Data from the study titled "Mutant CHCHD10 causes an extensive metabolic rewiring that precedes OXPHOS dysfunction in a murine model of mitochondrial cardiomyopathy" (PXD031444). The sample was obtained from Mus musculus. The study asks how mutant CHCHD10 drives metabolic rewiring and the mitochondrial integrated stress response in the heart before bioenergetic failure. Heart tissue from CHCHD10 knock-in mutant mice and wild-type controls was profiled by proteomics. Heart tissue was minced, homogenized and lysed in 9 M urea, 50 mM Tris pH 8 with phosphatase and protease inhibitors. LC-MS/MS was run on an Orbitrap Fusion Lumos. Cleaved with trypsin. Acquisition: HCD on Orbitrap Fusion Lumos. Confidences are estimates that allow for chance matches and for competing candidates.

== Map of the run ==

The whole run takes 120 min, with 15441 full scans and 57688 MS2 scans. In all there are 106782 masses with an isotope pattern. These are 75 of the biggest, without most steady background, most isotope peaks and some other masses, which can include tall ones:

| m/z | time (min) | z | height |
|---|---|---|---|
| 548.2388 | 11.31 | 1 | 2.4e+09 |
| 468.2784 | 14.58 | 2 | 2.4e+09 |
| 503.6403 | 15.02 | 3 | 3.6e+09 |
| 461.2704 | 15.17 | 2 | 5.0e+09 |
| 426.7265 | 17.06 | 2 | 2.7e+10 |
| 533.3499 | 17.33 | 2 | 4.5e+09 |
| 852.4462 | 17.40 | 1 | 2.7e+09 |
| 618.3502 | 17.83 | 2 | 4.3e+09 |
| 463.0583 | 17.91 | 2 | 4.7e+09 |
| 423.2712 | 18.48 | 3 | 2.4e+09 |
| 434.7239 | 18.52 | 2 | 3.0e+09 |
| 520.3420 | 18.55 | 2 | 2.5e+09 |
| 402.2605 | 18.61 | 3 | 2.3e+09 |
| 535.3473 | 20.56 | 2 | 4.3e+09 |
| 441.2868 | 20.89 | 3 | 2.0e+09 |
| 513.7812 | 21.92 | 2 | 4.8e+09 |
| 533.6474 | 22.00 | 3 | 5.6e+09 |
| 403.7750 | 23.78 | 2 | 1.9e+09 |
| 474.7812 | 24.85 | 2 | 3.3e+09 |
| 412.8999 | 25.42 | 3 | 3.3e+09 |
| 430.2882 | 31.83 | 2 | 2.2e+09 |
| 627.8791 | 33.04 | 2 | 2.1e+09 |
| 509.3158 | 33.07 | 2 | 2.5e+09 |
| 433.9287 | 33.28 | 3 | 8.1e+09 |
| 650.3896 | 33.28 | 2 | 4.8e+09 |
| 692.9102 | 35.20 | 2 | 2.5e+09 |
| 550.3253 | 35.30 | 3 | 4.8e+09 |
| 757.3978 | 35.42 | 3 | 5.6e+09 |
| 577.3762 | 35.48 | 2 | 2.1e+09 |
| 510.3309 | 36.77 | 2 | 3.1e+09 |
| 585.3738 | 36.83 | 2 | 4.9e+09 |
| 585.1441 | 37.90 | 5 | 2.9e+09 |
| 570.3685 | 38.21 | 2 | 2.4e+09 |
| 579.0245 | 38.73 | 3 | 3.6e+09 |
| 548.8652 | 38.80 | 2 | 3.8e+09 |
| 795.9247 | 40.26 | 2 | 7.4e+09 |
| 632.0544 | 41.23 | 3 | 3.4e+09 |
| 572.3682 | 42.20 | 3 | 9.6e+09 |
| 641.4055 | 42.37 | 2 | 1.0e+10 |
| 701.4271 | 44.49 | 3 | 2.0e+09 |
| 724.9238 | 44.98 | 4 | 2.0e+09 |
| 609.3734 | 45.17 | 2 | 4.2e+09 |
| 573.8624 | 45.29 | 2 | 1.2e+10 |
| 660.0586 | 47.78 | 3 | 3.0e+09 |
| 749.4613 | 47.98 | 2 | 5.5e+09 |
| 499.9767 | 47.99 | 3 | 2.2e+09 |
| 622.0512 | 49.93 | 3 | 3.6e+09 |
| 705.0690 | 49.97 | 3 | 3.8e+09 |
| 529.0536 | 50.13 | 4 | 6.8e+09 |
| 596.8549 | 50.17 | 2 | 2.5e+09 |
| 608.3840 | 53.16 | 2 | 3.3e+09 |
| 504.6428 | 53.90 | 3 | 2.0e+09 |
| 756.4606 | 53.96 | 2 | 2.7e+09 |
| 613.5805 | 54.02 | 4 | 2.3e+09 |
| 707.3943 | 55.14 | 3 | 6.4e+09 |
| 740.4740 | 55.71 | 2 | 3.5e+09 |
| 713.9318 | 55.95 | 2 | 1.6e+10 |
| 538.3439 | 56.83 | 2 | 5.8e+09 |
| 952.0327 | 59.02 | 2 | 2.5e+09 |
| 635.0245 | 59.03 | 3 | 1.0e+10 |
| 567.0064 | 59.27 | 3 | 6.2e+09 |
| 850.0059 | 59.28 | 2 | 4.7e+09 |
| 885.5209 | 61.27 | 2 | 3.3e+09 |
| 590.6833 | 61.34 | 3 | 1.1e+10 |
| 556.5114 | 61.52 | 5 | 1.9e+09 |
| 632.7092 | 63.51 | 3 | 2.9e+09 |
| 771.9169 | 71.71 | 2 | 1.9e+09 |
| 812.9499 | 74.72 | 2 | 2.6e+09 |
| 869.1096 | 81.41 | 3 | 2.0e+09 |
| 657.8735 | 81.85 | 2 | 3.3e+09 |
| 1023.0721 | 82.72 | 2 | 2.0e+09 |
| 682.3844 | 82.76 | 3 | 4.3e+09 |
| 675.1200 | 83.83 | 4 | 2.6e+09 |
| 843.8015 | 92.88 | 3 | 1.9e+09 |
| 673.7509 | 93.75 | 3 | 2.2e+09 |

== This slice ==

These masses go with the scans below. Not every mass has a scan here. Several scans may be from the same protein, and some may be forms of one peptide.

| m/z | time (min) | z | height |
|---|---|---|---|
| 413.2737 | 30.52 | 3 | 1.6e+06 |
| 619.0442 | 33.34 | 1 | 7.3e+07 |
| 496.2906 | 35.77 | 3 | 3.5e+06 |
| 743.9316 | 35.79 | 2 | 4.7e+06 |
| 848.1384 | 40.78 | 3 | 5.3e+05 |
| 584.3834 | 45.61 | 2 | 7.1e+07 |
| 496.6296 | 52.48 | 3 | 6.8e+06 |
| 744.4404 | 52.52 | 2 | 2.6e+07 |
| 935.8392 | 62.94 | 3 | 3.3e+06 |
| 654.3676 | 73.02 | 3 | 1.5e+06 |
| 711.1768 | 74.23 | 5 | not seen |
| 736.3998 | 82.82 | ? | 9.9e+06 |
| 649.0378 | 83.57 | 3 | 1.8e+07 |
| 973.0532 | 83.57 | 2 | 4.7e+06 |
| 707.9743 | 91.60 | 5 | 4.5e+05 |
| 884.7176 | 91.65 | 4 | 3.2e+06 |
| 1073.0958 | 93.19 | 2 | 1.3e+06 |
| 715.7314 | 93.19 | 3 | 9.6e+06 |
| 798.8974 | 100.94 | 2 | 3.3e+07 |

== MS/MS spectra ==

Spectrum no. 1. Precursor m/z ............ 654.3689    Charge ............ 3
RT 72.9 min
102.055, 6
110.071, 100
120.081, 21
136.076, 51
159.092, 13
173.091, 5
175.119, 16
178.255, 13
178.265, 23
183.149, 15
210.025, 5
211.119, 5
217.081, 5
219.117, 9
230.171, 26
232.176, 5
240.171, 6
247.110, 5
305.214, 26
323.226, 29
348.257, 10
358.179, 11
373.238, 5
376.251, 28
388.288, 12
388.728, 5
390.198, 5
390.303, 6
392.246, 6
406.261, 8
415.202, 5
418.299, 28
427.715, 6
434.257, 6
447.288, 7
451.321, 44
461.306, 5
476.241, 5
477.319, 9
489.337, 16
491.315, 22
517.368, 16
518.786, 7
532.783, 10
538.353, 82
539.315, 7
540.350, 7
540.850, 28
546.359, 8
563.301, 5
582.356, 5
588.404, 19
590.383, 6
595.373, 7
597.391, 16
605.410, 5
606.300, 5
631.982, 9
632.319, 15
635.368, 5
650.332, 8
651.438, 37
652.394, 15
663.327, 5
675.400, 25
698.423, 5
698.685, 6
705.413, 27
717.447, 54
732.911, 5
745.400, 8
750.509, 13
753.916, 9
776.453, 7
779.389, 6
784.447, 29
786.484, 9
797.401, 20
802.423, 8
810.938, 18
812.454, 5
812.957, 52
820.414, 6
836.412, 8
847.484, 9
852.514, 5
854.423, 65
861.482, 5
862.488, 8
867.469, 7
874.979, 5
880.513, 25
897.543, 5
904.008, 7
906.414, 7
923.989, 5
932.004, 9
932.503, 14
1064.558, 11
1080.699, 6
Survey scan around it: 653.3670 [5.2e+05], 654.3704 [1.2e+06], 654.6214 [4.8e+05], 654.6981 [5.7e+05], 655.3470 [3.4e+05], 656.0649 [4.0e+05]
Assignment: (tmtpro)-EESFGPIM(ox)VISK(tmtpro) (confidence 0.99)
Source protein: Mitochondrial 10-formyltetrahydrofolate dehydrogenase (Aldh1l2, Q8K009)
Explained peaks:
451.32 → y1
538.35 → y2
651.44 → y3
750.51 → y4
897.54 → y5
434.26 → b1
563.30 → b2
650.33 → b3
797.40 → b4
854.42 → b5
1064.56 → b7
880.51 → y5-17
632.32 → b3-18
779.39 → b4-18
836.41 → b5-18
406.26 → a1
358.18 → PIM(ox) internal
415.20 → GPIM(ox) internal
102.06 → immonium E
120.08 → immonium F
305.21 → intact tag

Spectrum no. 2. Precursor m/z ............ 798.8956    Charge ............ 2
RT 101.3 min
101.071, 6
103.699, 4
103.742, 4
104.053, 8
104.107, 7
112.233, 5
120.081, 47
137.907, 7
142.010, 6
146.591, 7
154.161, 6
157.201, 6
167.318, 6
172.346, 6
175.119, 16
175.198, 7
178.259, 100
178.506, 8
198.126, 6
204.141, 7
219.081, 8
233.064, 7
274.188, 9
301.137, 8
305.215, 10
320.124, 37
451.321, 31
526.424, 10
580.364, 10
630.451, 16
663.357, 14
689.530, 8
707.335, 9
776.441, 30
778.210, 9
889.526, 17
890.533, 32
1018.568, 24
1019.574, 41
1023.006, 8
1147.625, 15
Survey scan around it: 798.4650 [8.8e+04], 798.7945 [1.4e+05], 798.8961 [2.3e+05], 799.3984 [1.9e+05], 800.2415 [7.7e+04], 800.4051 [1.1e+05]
Assignment: unknown

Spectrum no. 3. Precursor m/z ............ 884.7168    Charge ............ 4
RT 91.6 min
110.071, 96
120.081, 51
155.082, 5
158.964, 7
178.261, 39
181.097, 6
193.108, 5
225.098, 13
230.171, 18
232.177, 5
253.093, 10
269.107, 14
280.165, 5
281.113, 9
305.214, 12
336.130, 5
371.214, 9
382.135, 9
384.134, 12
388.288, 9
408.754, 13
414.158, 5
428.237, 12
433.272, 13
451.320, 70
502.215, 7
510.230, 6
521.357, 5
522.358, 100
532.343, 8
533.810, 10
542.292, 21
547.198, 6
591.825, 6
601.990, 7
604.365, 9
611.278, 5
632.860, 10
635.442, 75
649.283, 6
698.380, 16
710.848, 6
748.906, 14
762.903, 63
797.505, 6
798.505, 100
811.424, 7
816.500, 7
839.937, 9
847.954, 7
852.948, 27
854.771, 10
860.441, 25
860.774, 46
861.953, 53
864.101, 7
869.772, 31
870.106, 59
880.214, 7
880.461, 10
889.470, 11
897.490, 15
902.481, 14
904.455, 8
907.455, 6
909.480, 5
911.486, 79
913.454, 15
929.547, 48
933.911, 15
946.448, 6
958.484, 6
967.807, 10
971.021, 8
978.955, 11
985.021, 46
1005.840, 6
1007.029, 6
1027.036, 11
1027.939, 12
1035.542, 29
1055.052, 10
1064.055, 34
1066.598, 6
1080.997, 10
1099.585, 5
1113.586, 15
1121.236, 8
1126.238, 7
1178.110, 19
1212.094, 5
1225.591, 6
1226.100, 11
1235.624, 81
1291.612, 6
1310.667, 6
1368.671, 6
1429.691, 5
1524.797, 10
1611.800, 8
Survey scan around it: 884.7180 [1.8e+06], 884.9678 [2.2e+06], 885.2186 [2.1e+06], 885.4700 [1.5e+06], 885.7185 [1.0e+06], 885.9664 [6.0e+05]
Assignment: (tmtpro)-QVQRPGFFMEPTVFTGVEDHMYLAK(tmtpro) (confidence 0.99)
Source protein: Mitochondrial 10-formyltetrahydrofolate dehydrogenase (Aldh1l2, Q8K009)
Explained peaks:
451.32 → y1
522.36 → y2
635.44 → y3
798.51 → y4
929.55 → y5
1066.60 → y6
533.81 → y6^2+
1310.67 → y8
907.46 → y21^3+
433.27 → b1
532.34 → b2
816.50 → b4
408.75 → b4^2+
632.86 → b8^2+
698.38 → b9^2+
1524.80 → b10
762.90 → b10^2+
811.42 → b11^2+
861.95 → b12^2+
911.49 → b13^2+
985.02 → b14^2+
1035.54 → b15^2+
1064.06 → b16^2+
1113.59 → b17^2+
1178.11 → b18^2+
1235.62 → b19^2+
869.77 → b20^3+
913.45 → b21^3+
967.81 → b22^3+
852.95 → b12-18^2+
902.48 → b13-18^2+
1027.04 → b15-17^2+
1055.05 → b16-18^2+
880.21 → p-18^4+
880.46 → p-17^4+
155.08 → PG internal
225.10 → DH-28 internal
253.09 → DH internal
269.11 → HM internal
382.14 → EDH internal
384.13 → DHM internal
547.20 → DHMY internal
110.07 → immonium H
120.08 → immonium F
305.21 → intact tag
870.11 → b20^3+ iso1

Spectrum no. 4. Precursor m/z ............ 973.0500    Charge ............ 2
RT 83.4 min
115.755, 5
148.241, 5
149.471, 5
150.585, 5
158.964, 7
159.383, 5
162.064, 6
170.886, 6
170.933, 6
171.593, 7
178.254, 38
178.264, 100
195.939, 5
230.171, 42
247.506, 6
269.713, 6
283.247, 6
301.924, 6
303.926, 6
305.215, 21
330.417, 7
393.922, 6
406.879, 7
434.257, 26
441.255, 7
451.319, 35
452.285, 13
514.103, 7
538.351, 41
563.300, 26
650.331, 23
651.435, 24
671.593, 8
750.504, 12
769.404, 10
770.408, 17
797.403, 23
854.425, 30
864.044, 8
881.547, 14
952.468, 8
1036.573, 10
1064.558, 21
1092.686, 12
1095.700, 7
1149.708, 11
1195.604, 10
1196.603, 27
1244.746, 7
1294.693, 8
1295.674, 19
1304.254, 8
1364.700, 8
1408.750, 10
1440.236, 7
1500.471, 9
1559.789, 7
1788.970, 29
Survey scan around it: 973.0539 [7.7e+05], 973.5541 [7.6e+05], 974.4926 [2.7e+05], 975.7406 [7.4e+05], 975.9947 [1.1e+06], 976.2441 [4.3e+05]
Compared with scan 1, the neutral mass is about 16.00 Da lighter. Shared peaks include scan 1's b3, b4, b5, b7, y1, y2, y3 and y4. Moved by the same mass: that scan's y5 to 881.55.
Assignment: (tmtpro)-EESFGPIMVISK(tmtpro) (confidence 0.99)
Source protein: Mitochondrial 10-formyltetrahydrofolate dehydrogenase (Aldh1l2, Q8K009)
Explained peaks:
451.32 → y1
538.35 → y2
651.44 → y3
750.50 → y4
881.55 → y5
434.26 → b1
563.30 → b2
650.33 → b3
797.40 → b4
854.43 → b5
1064.56 → b7
1195.60 → b8
769.40 → a4
441.26 → PIMV internal
305.22 → intact tag

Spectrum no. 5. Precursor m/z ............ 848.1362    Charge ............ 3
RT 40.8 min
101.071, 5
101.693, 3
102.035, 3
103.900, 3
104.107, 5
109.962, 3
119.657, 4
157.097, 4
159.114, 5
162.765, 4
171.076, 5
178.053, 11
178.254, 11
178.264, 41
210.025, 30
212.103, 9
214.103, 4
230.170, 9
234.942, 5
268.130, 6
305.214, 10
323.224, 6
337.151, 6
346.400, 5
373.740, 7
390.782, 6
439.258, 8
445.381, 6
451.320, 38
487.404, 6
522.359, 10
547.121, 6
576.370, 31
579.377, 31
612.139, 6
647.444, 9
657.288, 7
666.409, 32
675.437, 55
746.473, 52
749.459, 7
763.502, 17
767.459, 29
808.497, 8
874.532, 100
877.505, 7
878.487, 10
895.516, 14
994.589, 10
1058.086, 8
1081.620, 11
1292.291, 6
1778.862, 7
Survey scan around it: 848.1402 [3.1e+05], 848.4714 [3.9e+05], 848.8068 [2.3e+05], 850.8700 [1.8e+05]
Assignment: (tmtpro)-ASLVAQPSTSSQSVQTSGAK(tmtpro) (confidence 0.99)
Source protein: SAYSvFN domain-containing protein 1 (Saysd1, Q8K190)
Explained peaks:
451.32 → y1
522.36 → y2
579.38 → y3
666.41 → y4
767.46 → y5
895.52 → y6
994.59 → y7
1081.62 → y8
576.37 → b3
675.44 → b4
746.47 → b5
874.53 → b6
877.51 → y6-18
878.49 → y6-17
439.26 → y6-18^2+
647.44 → a4
101.07 → immonium Q
305.21 → intact tag

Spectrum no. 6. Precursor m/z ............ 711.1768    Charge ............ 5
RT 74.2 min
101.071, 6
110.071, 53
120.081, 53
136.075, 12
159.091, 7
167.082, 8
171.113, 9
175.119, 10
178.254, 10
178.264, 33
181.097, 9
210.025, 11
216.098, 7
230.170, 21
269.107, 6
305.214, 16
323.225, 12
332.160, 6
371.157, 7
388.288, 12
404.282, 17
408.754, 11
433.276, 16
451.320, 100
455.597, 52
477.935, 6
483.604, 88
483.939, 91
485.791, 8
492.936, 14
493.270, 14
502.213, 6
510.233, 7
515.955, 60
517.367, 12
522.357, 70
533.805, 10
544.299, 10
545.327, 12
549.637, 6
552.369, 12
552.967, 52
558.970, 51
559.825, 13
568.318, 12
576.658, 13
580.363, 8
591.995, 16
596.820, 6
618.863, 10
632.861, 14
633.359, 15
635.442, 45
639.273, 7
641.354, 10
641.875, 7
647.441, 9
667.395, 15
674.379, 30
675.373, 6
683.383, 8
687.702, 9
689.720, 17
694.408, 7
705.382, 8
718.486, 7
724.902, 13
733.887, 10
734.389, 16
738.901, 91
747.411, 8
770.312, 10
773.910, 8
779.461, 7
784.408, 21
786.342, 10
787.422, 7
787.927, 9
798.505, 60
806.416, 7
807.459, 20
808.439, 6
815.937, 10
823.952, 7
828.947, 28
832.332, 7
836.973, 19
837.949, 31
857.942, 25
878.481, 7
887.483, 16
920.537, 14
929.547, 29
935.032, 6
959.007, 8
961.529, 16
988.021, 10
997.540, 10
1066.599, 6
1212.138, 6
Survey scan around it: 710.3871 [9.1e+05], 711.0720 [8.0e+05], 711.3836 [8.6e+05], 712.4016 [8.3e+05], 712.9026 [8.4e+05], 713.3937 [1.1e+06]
Compared with scan 3, the neutral mass is about 16.01 Da heavier. Shared peaks include that scan's b8^2+, y1, y2, y3, y4, y5, y6 and y6^2+.
Assignment: (tmtpro)-QVQRPGFFM(ox)EPTVFTGVEDHMYLAK(tmtpro) (confidence 0.99)
Source protein: Mitochondrial 10-formyltetrahydrofolate dehydrogenase (Aldh1l2, Q8K009)
Explained peaks:
451.32 → y1
522.36 → y2
635.44 → y3
798.51 → y4
929.55 → y5
1066.60 → y6
533.81 → y6^2+
705.38 → y9^2+
733.89 → y10^2+
784.41 → y11^2+
857.94 → y12^2+
433.28 → b1
408.75 → b4^2+
485.79 → b6^2+
632.86 → b8^2+
101.07 → immonium Q
110.07 → immonium H
120.08 → immonium F
136.08 → immonium Y
305.21 → intact tag
633.36 → b8^2+ iso1
734.39 → y10^2+ iso1

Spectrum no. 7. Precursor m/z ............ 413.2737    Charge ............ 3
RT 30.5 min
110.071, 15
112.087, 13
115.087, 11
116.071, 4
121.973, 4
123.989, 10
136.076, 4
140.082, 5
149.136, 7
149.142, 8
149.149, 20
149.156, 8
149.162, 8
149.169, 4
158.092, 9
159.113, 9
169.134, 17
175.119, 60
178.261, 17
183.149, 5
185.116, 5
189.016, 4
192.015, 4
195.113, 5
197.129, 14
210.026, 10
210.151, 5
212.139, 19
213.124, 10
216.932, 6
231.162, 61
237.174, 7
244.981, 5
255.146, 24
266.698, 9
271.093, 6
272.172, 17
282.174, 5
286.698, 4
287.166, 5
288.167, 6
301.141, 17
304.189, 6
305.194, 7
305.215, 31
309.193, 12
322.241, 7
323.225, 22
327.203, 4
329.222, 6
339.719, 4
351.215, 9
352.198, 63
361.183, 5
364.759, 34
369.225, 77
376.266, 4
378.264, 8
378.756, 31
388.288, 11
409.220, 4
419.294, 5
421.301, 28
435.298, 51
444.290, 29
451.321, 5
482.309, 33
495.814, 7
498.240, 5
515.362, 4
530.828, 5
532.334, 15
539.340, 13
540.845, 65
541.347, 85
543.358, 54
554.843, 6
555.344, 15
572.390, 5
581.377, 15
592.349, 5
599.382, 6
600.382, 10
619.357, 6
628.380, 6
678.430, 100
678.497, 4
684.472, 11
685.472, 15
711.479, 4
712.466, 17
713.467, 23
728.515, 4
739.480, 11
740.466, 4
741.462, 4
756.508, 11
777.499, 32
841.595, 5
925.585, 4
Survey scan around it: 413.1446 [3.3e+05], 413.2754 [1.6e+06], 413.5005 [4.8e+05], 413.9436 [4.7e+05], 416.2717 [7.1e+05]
Assignment: (tmtpro)-RVPVIPPR (confidence 0.99)
Source protein: Prolargin (Prelp, Q9JK53)
Explained peaks:
175.12 → y1
272.17 → y2
369.23 → y3
185.12 → y3^2+
482.31 → y4
581.38 → y5
678.43 → y6
339.72 → y6^2+
777.50 → y7
231.16 → b1^2+
329.22 → b3^2+
756.51 → b4
378.76 → b4^2+
435.30 → b5^2+
158.09 → y1-17
255.15 → y2-17
351.22 → y3-18
352.20 → y3-17
543.36 → b2-17
739.48 → b4-17
728.52 → a4
169.13 → VP-28 internal
195.11 → PP internal
197.13 → VP internal
112.09 → immonium R-17
305.22 → intact tag

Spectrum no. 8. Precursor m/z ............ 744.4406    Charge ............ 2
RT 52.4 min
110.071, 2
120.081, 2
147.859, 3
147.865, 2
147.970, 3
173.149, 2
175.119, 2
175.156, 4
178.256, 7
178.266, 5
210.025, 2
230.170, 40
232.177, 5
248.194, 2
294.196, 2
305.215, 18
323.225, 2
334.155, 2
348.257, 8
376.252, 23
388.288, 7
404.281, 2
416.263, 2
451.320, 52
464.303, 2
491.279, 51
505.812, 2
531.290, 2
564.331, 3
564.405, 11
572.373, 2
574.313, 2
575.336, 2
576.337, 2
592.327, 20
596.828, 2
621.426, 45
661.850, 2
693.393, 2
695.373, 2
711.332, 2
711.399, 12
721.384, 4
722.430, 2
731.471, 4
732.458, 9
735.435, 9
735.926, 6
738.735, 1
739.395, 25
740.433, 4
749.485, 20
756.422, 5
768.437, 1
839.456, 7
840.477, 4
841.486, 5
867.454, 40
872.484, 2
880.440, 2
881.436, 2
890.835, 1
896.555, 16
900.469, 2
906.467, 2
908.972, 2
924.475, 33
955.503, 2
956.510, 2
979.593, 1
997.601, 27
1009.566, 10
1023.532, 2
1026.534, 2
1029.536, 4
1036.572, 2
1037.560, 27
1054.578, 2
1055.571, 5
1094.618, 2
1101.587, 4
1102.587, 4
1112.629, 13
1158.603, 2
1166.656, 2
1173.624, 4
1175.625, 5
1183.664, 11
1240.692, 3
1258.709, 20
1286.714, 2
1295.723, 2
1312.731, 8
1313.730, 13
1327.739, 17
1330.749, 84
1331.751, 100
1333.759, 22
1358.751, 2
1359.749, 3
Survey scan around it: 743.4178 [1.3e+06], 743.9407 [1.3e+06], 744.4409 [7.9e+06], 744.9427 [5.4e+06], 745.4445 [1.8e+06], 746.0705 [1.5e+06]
Assignment: (tmtpro)-ADTFQGLK(tmtpro) (confidence 0.99)
Source protein: Prolargin (Prelp, Q9JK53)
Explained peaks:
451.32 → y1
564.41 → y2
621.43 → y3
749.49 → y4
896.56 → y5
997.60 → y6
1112.63 → y7
376.25 → b1
491.28 → b2
592.33 → b3
739.40 → b4
867.45 → b5
924.48 → b6
1037.56 → b7
731.47 → y4-18
732.46 → y4-17
979.59 → y6-18
1094.62 → y7-18
574.31 → b3-18
721.38 → b4-18
906.47 → b6-18
348.26 → a1
564.33 → a3
711.40 → a4
839.46 → a5
1009.57 → a7
735.44 → p-18^2+
735.93 → p-17^2+
120.08 → immonium F
305.22 → intact tag

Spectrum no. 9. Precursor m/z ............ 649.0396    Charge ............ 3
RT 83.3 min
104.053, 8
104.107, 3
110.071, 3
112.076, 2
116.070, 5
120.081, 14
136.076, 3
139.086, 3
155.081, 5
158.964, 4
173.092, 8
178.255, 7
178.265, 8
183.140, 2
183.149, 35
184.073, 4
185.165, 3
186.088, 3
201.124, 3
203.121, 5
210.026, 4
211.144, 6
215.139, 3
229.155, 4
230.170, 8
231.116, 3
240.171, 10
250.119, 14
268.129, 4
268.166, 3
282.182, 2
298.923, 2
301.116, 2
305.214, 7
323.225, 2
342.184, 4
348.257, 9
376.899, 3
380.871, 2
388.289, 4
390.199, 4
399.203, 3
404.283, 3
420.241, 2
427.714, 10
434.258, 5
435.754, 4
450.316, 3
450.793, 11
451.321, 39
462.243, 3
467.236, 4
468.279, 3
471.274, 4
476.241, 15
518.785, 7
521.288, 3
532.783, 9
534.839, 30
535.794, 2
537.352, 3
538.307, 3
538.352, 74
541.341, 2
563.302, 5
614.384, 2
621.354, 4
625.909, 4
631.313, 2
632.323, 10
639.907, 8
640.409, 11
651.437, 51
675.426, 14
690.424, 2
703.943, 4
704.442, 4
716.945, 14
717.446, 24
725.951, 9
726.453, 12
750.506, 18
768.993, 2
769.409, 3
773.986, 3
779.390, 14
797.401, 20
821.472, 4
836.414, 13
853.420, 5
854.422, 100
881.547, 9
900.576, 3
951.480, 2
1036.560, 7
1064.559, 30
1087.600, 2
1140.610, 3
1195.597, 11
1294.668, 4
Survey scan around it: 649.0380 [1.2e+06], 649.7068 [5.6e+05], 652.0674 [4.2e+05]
Same neutral mass as scan 4, at another charge and at about the same time. The peaks in common include scan 4's b5, b7, b8, y1, y2, y3, y4 and y5.
Assignment: (tmtpro)-EESFGPIMVISK(tmtpro) (confidence 0.99)
Source protein: Mitochondrial 10-formyltetrahydrofolate dehydrogenase (Aldh1l2, Q8K009)
Explained peaks:
451.32 → y1
538.35 → y2
651.44 → y3
750.51 → y4
881.55 → y5
434.26 → b1
563.30 → b2
797.40 → b4
854.42 → b5
951.48 → b6
1064.56 → b7
1195.60 → b8
1294.67 → b9
632.32 → b3-18
779.39 → b4-18
836.41 → b5-18
769.41 → a4
1036.56 → a7
155.08 → GP internal
183.15 → PI-28 internal
201.12 → IS internal
203.12 → MV-28 internal
211.14 → PI internal
231.12 → MV internal
268.17 → GPI internal
342.18 → PIM internal
104.05 → immonium M
120.08 → immonium F
305.21 → intact tag

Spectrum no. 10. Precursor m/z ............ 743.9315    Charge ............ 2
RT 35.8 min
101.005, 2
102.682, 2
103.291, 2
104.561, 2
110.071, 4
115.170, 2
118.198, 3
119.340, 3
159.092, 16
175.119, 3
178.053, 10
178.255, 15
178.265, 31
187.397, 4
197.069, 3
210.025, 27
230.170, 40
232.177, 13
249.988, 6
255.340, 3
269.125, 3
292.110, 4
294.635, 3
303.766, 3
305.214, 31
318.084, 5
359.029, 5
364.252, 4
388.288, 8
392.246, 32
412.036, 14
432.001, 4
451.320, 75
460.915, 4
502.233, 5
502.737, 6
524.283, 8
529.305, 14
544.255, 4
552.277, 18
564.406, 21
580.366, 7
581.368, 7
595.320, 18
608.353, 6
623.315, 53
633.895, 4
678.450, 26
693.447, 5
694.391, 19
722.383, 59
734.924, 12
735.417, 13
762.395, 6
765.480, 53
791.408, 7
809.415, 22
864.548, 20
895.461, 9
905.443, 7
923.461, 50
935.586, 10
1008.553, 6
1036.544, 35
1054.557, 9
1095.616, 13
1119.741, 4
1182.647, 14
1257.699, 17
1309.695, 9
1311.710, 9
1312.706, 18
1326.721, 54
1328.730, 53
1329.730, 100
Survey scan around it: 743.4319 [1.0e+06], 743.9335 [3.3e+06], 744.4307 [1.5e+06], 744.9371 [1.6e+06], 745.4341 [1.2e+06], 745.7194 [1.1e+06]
Assignment: (tmtpro)-SC(cam)AVSNLK(tmtpro) (confidence 0.99)
Source protein: Mitochondrial 10-formyltetrahydrofolate dehydrogenase (Aldh1l2, Q8K009)
Explained peaks:
451.32 → y1
564.41 → y2
678.45 → y3
765.48 → y4
864.55 → y5
935.59 → y6
1095.62 → y7
392.25 → b1
552.28 → b2
623.32 → b3
722.38 → b4
809.42 → b5
923.46 → b6
1036.54 → b7
791.41 → b5-18
905.44 → b6-18
364.25 → a1
524.28 → a2
595.32 → a3
694.39 → a4
895.46 → a6
1008.55 → a7
734.92 → p-18^2+
735.42 → p-17^2+
305.21 → intact tag

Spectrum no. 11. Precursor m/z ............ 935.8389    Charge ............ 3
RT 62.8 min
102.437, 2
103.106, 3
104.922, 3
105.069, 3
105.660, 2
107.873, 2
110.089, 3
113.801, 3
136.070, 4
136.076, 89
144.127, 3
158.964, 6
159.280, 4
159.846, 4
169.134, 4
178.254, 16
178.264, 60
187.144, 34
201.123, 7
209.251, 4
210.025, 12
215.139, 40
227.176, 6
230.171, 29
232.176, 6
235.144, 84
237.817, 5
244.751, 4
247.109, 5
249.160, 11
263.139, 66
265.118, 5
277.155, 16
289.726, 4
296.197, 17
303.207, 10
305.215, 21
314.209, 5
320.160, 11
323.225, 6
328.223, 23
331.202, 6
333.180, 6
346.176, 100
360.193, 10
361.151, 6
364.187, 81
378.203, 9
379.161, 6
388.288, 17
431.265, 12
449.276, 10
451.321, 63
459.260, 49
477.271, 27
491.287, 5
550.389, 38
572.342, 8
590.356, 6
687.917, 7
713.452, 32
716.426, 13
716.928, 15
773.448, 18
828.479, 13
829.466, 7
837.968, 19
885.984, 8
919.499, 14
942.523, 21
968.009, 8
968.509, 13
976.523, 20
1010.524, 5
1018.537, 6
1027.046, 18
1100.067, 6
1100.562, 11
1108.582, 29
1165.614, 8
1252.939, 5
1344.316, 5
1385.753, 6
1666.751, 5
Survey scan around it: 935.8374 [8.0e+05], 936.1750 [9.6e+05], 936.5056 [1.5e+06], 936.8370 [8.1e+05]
Assignment: YVTLIYTNYENGK(tmtpro)NDYVK(tmtpro) (confidence 0.99)
Source protein: Glutathione S-transferase P 1 (Gstp1, P19157)
Explained peaks:
451.32 → y1
550.39 → y2
713.45 → y3
828.48 → y4
942.52 → y5
687.92 → y6^2+
716.43 → y7^2+
773.45 → y8^2+
837.97 → y9^2+
919.50 → y10^2+
976.52 → y11^2+
1027.05 → y12^2+
1108.58 → y13^2+
263.14 → b2
364.19 → b3
477.27 → b4
590.36 → b5
968.51 → b8
968.01 → y11-17^2+
1018.54 → y12-17^2+
1100.07 → y13-17^2+
346.18 → b3-18
459.26 → b4-18
572.34 → b5-18
235.14 → a2
449.28 → a4
187.14 → TL-28 internal
201.12 → VT internal
215.14 → TL internal
227.18 → LI internal
247.11 → YT-18 internal
249.16 → IY-28 internal
265.12 → YT internal
277.16 → IY internal
296.20 → VTL-18 internal
314.21 → VTL internal
328.22 → TLI internal
360.19 → IYT-18 internal
361.15 → YTN-18 internal
378.20 → IYT internal
379.16 → YTN internal
491.29 → TLIY internal
136.08 → immonium Y
305.22 → intact tag
716.93 → y7^2+ iso1
1100.56 → y13-17^2+ iso1

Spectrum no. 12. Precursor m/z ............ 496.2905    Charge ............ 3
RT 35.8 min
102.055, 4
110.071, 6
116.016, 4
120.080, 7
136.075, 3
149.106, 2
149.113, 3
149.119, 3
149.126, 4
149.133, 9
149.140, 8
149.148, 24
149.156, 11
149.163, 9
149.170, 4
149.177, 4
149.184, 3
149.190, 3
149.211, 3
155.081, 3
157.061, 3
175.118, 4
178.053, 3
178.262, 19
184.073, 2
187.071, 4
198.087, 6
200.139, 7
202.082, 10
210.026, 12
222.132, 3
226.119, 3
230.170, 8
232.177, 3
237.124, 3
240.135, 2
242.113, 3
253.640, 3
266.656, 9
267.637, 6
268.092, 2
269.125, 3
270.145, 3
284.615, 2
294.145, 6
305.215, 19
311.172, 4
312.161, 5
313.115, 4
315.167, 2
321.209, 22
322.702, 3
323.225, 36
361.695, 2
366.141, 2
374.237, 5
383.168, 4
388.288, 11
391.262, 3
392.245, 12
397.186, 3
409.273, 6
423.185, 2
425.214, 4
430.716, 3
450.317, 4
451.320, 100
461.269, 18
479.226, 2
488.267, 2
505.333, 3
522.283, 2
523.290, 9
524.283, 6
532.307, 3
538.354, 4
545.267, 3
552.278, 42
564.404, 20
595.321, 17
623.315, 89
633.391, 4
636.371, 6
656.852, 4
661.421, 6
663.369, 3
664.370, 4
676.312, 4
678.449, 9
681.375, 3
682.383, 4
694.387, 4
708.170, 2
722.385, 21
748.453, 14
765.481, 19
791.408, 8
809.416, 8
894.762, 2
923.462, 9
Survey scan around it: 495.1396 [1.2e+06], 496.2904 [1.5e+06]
The same neutral mass as scan 10, in a different charge state and at about the same time. Shared peaks include scan 10's b3, b4, b5, b6, y1, y2, y3 and y4.
Assignment: (tmtpro)-SC(cam)AVSNLK(tmtpro) (confidence 0.99)
Source protein: Mitochondrial 10-formyltetrahydrofolate dehydrogenase (Aldh1l2, Q8K009)
Explained peaks:
451.32 → y1
564.40 → y2
678.45 → y3
765.48 → y4
392.25 → b1
552.28 → b2
623.32 → b3
722.39 → b4
809.42 → b5
923.46 → b6
661.42 → y3-17
748.45 → y4-17
374.24 → y4-18^2+
791.41 → b5-18
524.28 → a2
595.32 → a3
694.39 → a4
184.07 → SN-18 internal
202.08 → SN internal
315.17 → SNL internal
305.22 → intact tag

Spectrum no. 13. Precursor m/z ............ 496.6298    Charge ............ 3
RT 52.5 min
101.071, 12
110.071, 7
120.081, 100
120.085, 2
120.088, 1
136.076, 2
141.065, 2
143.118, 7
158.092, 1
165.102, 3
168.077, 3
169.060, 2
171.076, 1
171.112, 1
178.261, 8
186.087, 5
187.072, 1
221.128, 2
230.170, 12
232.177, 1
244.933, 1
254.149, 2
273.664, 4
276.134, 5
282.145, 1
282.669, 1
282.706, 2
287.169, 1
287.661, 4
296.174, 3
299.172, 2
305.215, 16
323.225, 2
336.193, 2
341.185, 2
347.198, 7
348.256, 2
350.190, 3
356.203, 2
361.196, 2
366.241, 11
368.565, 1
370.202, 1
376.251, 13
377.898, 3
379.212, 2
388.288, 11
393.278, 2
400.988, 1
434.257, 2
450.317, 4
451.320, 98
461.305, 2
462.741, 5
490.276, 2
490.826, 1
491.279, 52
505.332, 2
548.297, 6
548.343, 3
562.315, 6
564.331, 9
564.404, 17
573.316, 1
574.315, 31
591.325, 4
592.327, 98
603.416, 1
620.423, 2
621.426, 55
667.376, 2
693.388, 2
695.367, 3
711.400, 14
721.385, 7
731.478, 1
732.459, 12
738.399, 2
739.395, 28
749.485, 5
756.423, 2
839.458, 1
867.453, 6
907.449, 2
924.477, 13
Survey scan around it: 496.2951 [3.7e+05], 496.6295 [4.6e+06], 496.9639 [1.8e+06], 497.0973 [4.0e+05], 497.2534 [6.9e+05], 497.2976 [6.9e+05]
The same neutral mass as scan 8, at another charge and at about the same time. Recurring here: scan 8's b3, b4, b5, b6, y1, y2, y3 and y4.
Assignment: (tmtpro)-ADTFQGLK(tmtpro) (confidence 0.99)
Source protein: Prolargin (Prelp, Q9JK53)
Explained peaks:
451.32 → y1
564.40 → y2
282.71 → y2^2+
621.43 → y3
749.49 → y4
376.25 → b1
491.28 → b2
592.33 → b3
739.40 → b4
867.45 → b5
924.48 → b6
603.42 → y3-18
731.48 → y4-18
732.46 → y4-17
574.32 → b3-18
721.39 → b4-18
907.45 → b6-17
348.26 → a1
564.33 → a3
711.40 → a4
839.46 → a5
143.12 → GL-28 internal
158.09 → QG-28 internal
171.11 → GL internal
186.09 → QG internal
276.13 → FQ internal
299.17 → QGL internal
101.07 → immonium Q
120.08 → immonium F
305.22 → intact tag

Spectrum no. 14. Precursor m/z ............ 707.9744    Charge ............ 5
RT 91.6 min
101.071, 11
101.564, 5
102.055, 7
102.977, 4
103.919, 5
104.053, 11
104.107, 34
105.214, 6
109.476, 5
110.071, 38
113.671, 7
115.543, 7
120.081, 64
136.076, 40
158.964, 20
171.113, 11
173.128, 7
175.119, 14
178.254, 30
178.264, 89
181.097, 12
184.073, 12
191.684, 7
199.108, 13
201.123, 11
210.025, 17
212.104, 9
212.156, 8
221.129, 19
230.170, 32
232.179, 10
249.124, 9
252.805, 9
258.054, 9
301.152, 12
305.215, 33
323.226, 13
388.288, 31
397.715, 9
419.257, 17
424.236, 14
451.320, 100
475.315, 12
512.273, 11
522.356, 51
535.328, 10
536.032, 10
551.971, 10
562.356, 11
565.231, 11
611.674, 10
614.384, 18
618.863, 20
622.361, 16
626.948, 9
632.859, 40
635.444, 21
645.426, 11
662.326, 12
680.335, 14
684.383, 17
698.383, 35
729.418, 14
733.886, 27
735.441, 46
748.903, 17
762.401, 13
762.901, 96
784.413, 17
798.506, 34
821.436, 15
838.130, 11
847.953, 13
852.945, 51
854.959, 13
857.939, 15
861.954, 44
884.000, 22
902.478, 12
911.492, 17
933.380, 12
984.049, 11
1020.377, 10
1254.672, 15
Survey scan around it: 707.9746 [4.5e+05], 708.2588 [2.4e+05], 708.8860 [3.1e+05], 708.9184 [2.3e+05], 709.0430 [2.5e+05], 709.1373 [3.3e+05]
The same neutral mass as scan 3, in a different charge state and at about the same time. Shared peaks include scan 3's b9^2+, b10^2+, b12^2+, b13^2+, y1, y2, y3 and y4.
Assignment: (tmtpro)-QVQRPGFFMEPTVFTGVEDHMYLAK(tmtpro) (confidence 0.90)
Source protein: Mitochondrial 10-formyltetrahydrofolate dehydrogenase (Aldh1l2, Q8K009)
Explained peaks:
451.32 → y1
522.36 → y2
635.44 → y3
798.51 → y4
733.89 → y10^2+
784.41 → y11^2+
857.94 → y12^2+
632.86 → b8^2+
698.38 → b9^2+
762.90 → b10^2+
861.95 → b12^2+
911.49 → b13^2+
852.95 → b12-18^2+
902.48 → b13-18^2+
171.11 → PT-28 internal
173.13 → TV-28 internal
181.10 → PT-18 internal
199.11 → PT internal
201.12 → TV internal
221.13 → FT-28 internal
249.12 → FT internal
101.07 → immonium Q
102.06 → immonium E
104.05 → immonium M
110.07 → immonium H
120.08 → immonium F
136.08 → immonium Y
305.22 → intact tag

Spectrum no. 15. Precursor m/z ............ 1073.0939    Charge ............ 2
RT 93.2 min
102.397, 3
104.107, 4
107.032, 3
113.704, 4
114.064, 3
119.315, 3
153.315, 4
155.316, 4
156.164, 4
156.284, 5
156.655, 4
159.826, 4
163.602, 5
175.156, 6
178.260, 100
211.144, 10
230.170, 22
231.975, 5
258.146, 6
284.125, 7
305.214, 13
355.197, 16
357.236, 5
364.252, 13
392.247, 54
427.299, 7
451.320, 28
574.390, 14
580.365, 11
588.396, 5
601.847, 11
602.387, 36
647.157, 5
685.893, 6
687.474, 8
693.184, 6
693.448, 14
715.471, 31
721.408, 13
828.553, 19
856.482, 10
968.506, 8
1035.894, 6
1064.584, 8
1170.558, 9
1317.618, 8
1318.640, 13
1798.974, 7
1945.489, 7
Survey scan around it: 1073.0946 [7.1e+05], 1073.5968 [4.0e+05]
Assignment: (tmtpro)-SPLIIFSDC(cam)DLEK(tmtpro) (confidence 0.99)
Source protein: Mitochondrial 10-formyltetrahydrofolate dehydrogenase (Aldh1l2, Q8K009)
Explained peaks:
451.32 → y1
580.37 → y2
693.45 → y3
968.51 → y5
1170.56 → y7
392.25 → b1
602.39 → b3
715.47 → b4
828.55 → b5
364.25 → a1
574.39 → a3
687.47 → a4
1064.58 → p-17^2+
211.14 → PL internal
305.21 → intact tag

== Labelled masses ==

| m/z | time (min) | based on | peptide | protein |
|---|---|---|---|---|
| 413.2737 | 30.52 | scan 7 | (tmtpro)-RVPVIPPR | Prelp |
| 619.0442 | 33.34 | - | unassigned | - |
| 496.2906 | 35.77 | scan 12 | (tmtpro)-SC(cam)AVSNLK(tmtpro) | Aldh1l2 |
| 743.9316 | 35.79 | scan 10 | (tmtpro)-SC(cam)AVSNLK(tmtpro) | Aldh1l2 |
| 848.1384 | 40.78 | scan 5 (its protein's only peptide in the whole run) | (tmtpro)-ASLVAQPSTSSQSVQTSGAK(tmtpro) | Saysd1 (rests on one peptide) |
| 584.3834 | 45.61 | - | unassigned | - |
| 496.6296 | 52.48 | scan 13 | (tmtpro)-ADTFQGLK(tmtpro) | Prelp |
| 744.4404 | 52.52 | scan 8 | (tmtpro)-ADTFQGLK(tmtpro) | Prelp |
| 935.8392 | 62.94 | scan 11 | YVTLIYTNYENGK(tmtpro)NDYVK(tmtpro) | Gstp1 |
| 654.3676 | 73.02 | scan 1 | (tmtpro)-EESFGPIM(ox)VISK(tmtpro) | Aldh1l2 |
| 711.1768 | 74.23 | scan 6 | (tmtpro)-QVQRPGFFM(ox)EPTVFTGVEDHMYLAK(tmtpro) | Aldh1l2 |
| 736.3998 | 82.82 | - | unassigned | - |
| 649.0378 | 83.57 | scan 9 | (tmtpro)-EESFGPIMVISK(tmtpro) | Aldh1l2 |
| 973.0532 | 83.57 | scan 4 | (tmtpro)-EESFGPIMVISK(tmtpro) | Aldh1l2 |
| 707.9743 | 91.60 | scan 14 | (tmtpro)-QVQRPGFFMEPTVFTGVEDHMYLAK(tmtpro) | Aldh1l2 |
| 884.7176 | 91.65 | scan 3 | (tmtpro)-QVQRPGFFMEPTVFTGVEDHMYLAK(tmtpro) | Aldh1l2 |
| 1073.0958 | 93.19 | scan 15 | (tmtpro)-SPLIIFSDC(cam)DLEK(tmtpro) | Aldh1l2 |
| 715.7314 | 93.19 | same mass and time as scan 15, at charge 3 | (tmtpro)-SPLIIFSDC(cam)DLEK(tmtpro) | Aldh1l2 |
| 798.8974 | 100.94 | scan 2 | unassigned | - |

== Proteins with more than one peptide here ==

- Scans 1, 3, 4, 6, 9, 10, 12, 14 and 15: 4 peptides of Mitochondrial 10-formyltetrahydrofolate dehydrogenase (Aldh1l2, Q8K009). These scans cover residues 682-689, 699-711 and 799-835 of its 923 residues.
- Scans 7, 8 and 13: 2 peptides of Prolargin (Prelp, Q9JK53). These scans cover residues 92-99 and 210-217 of its 378 residues.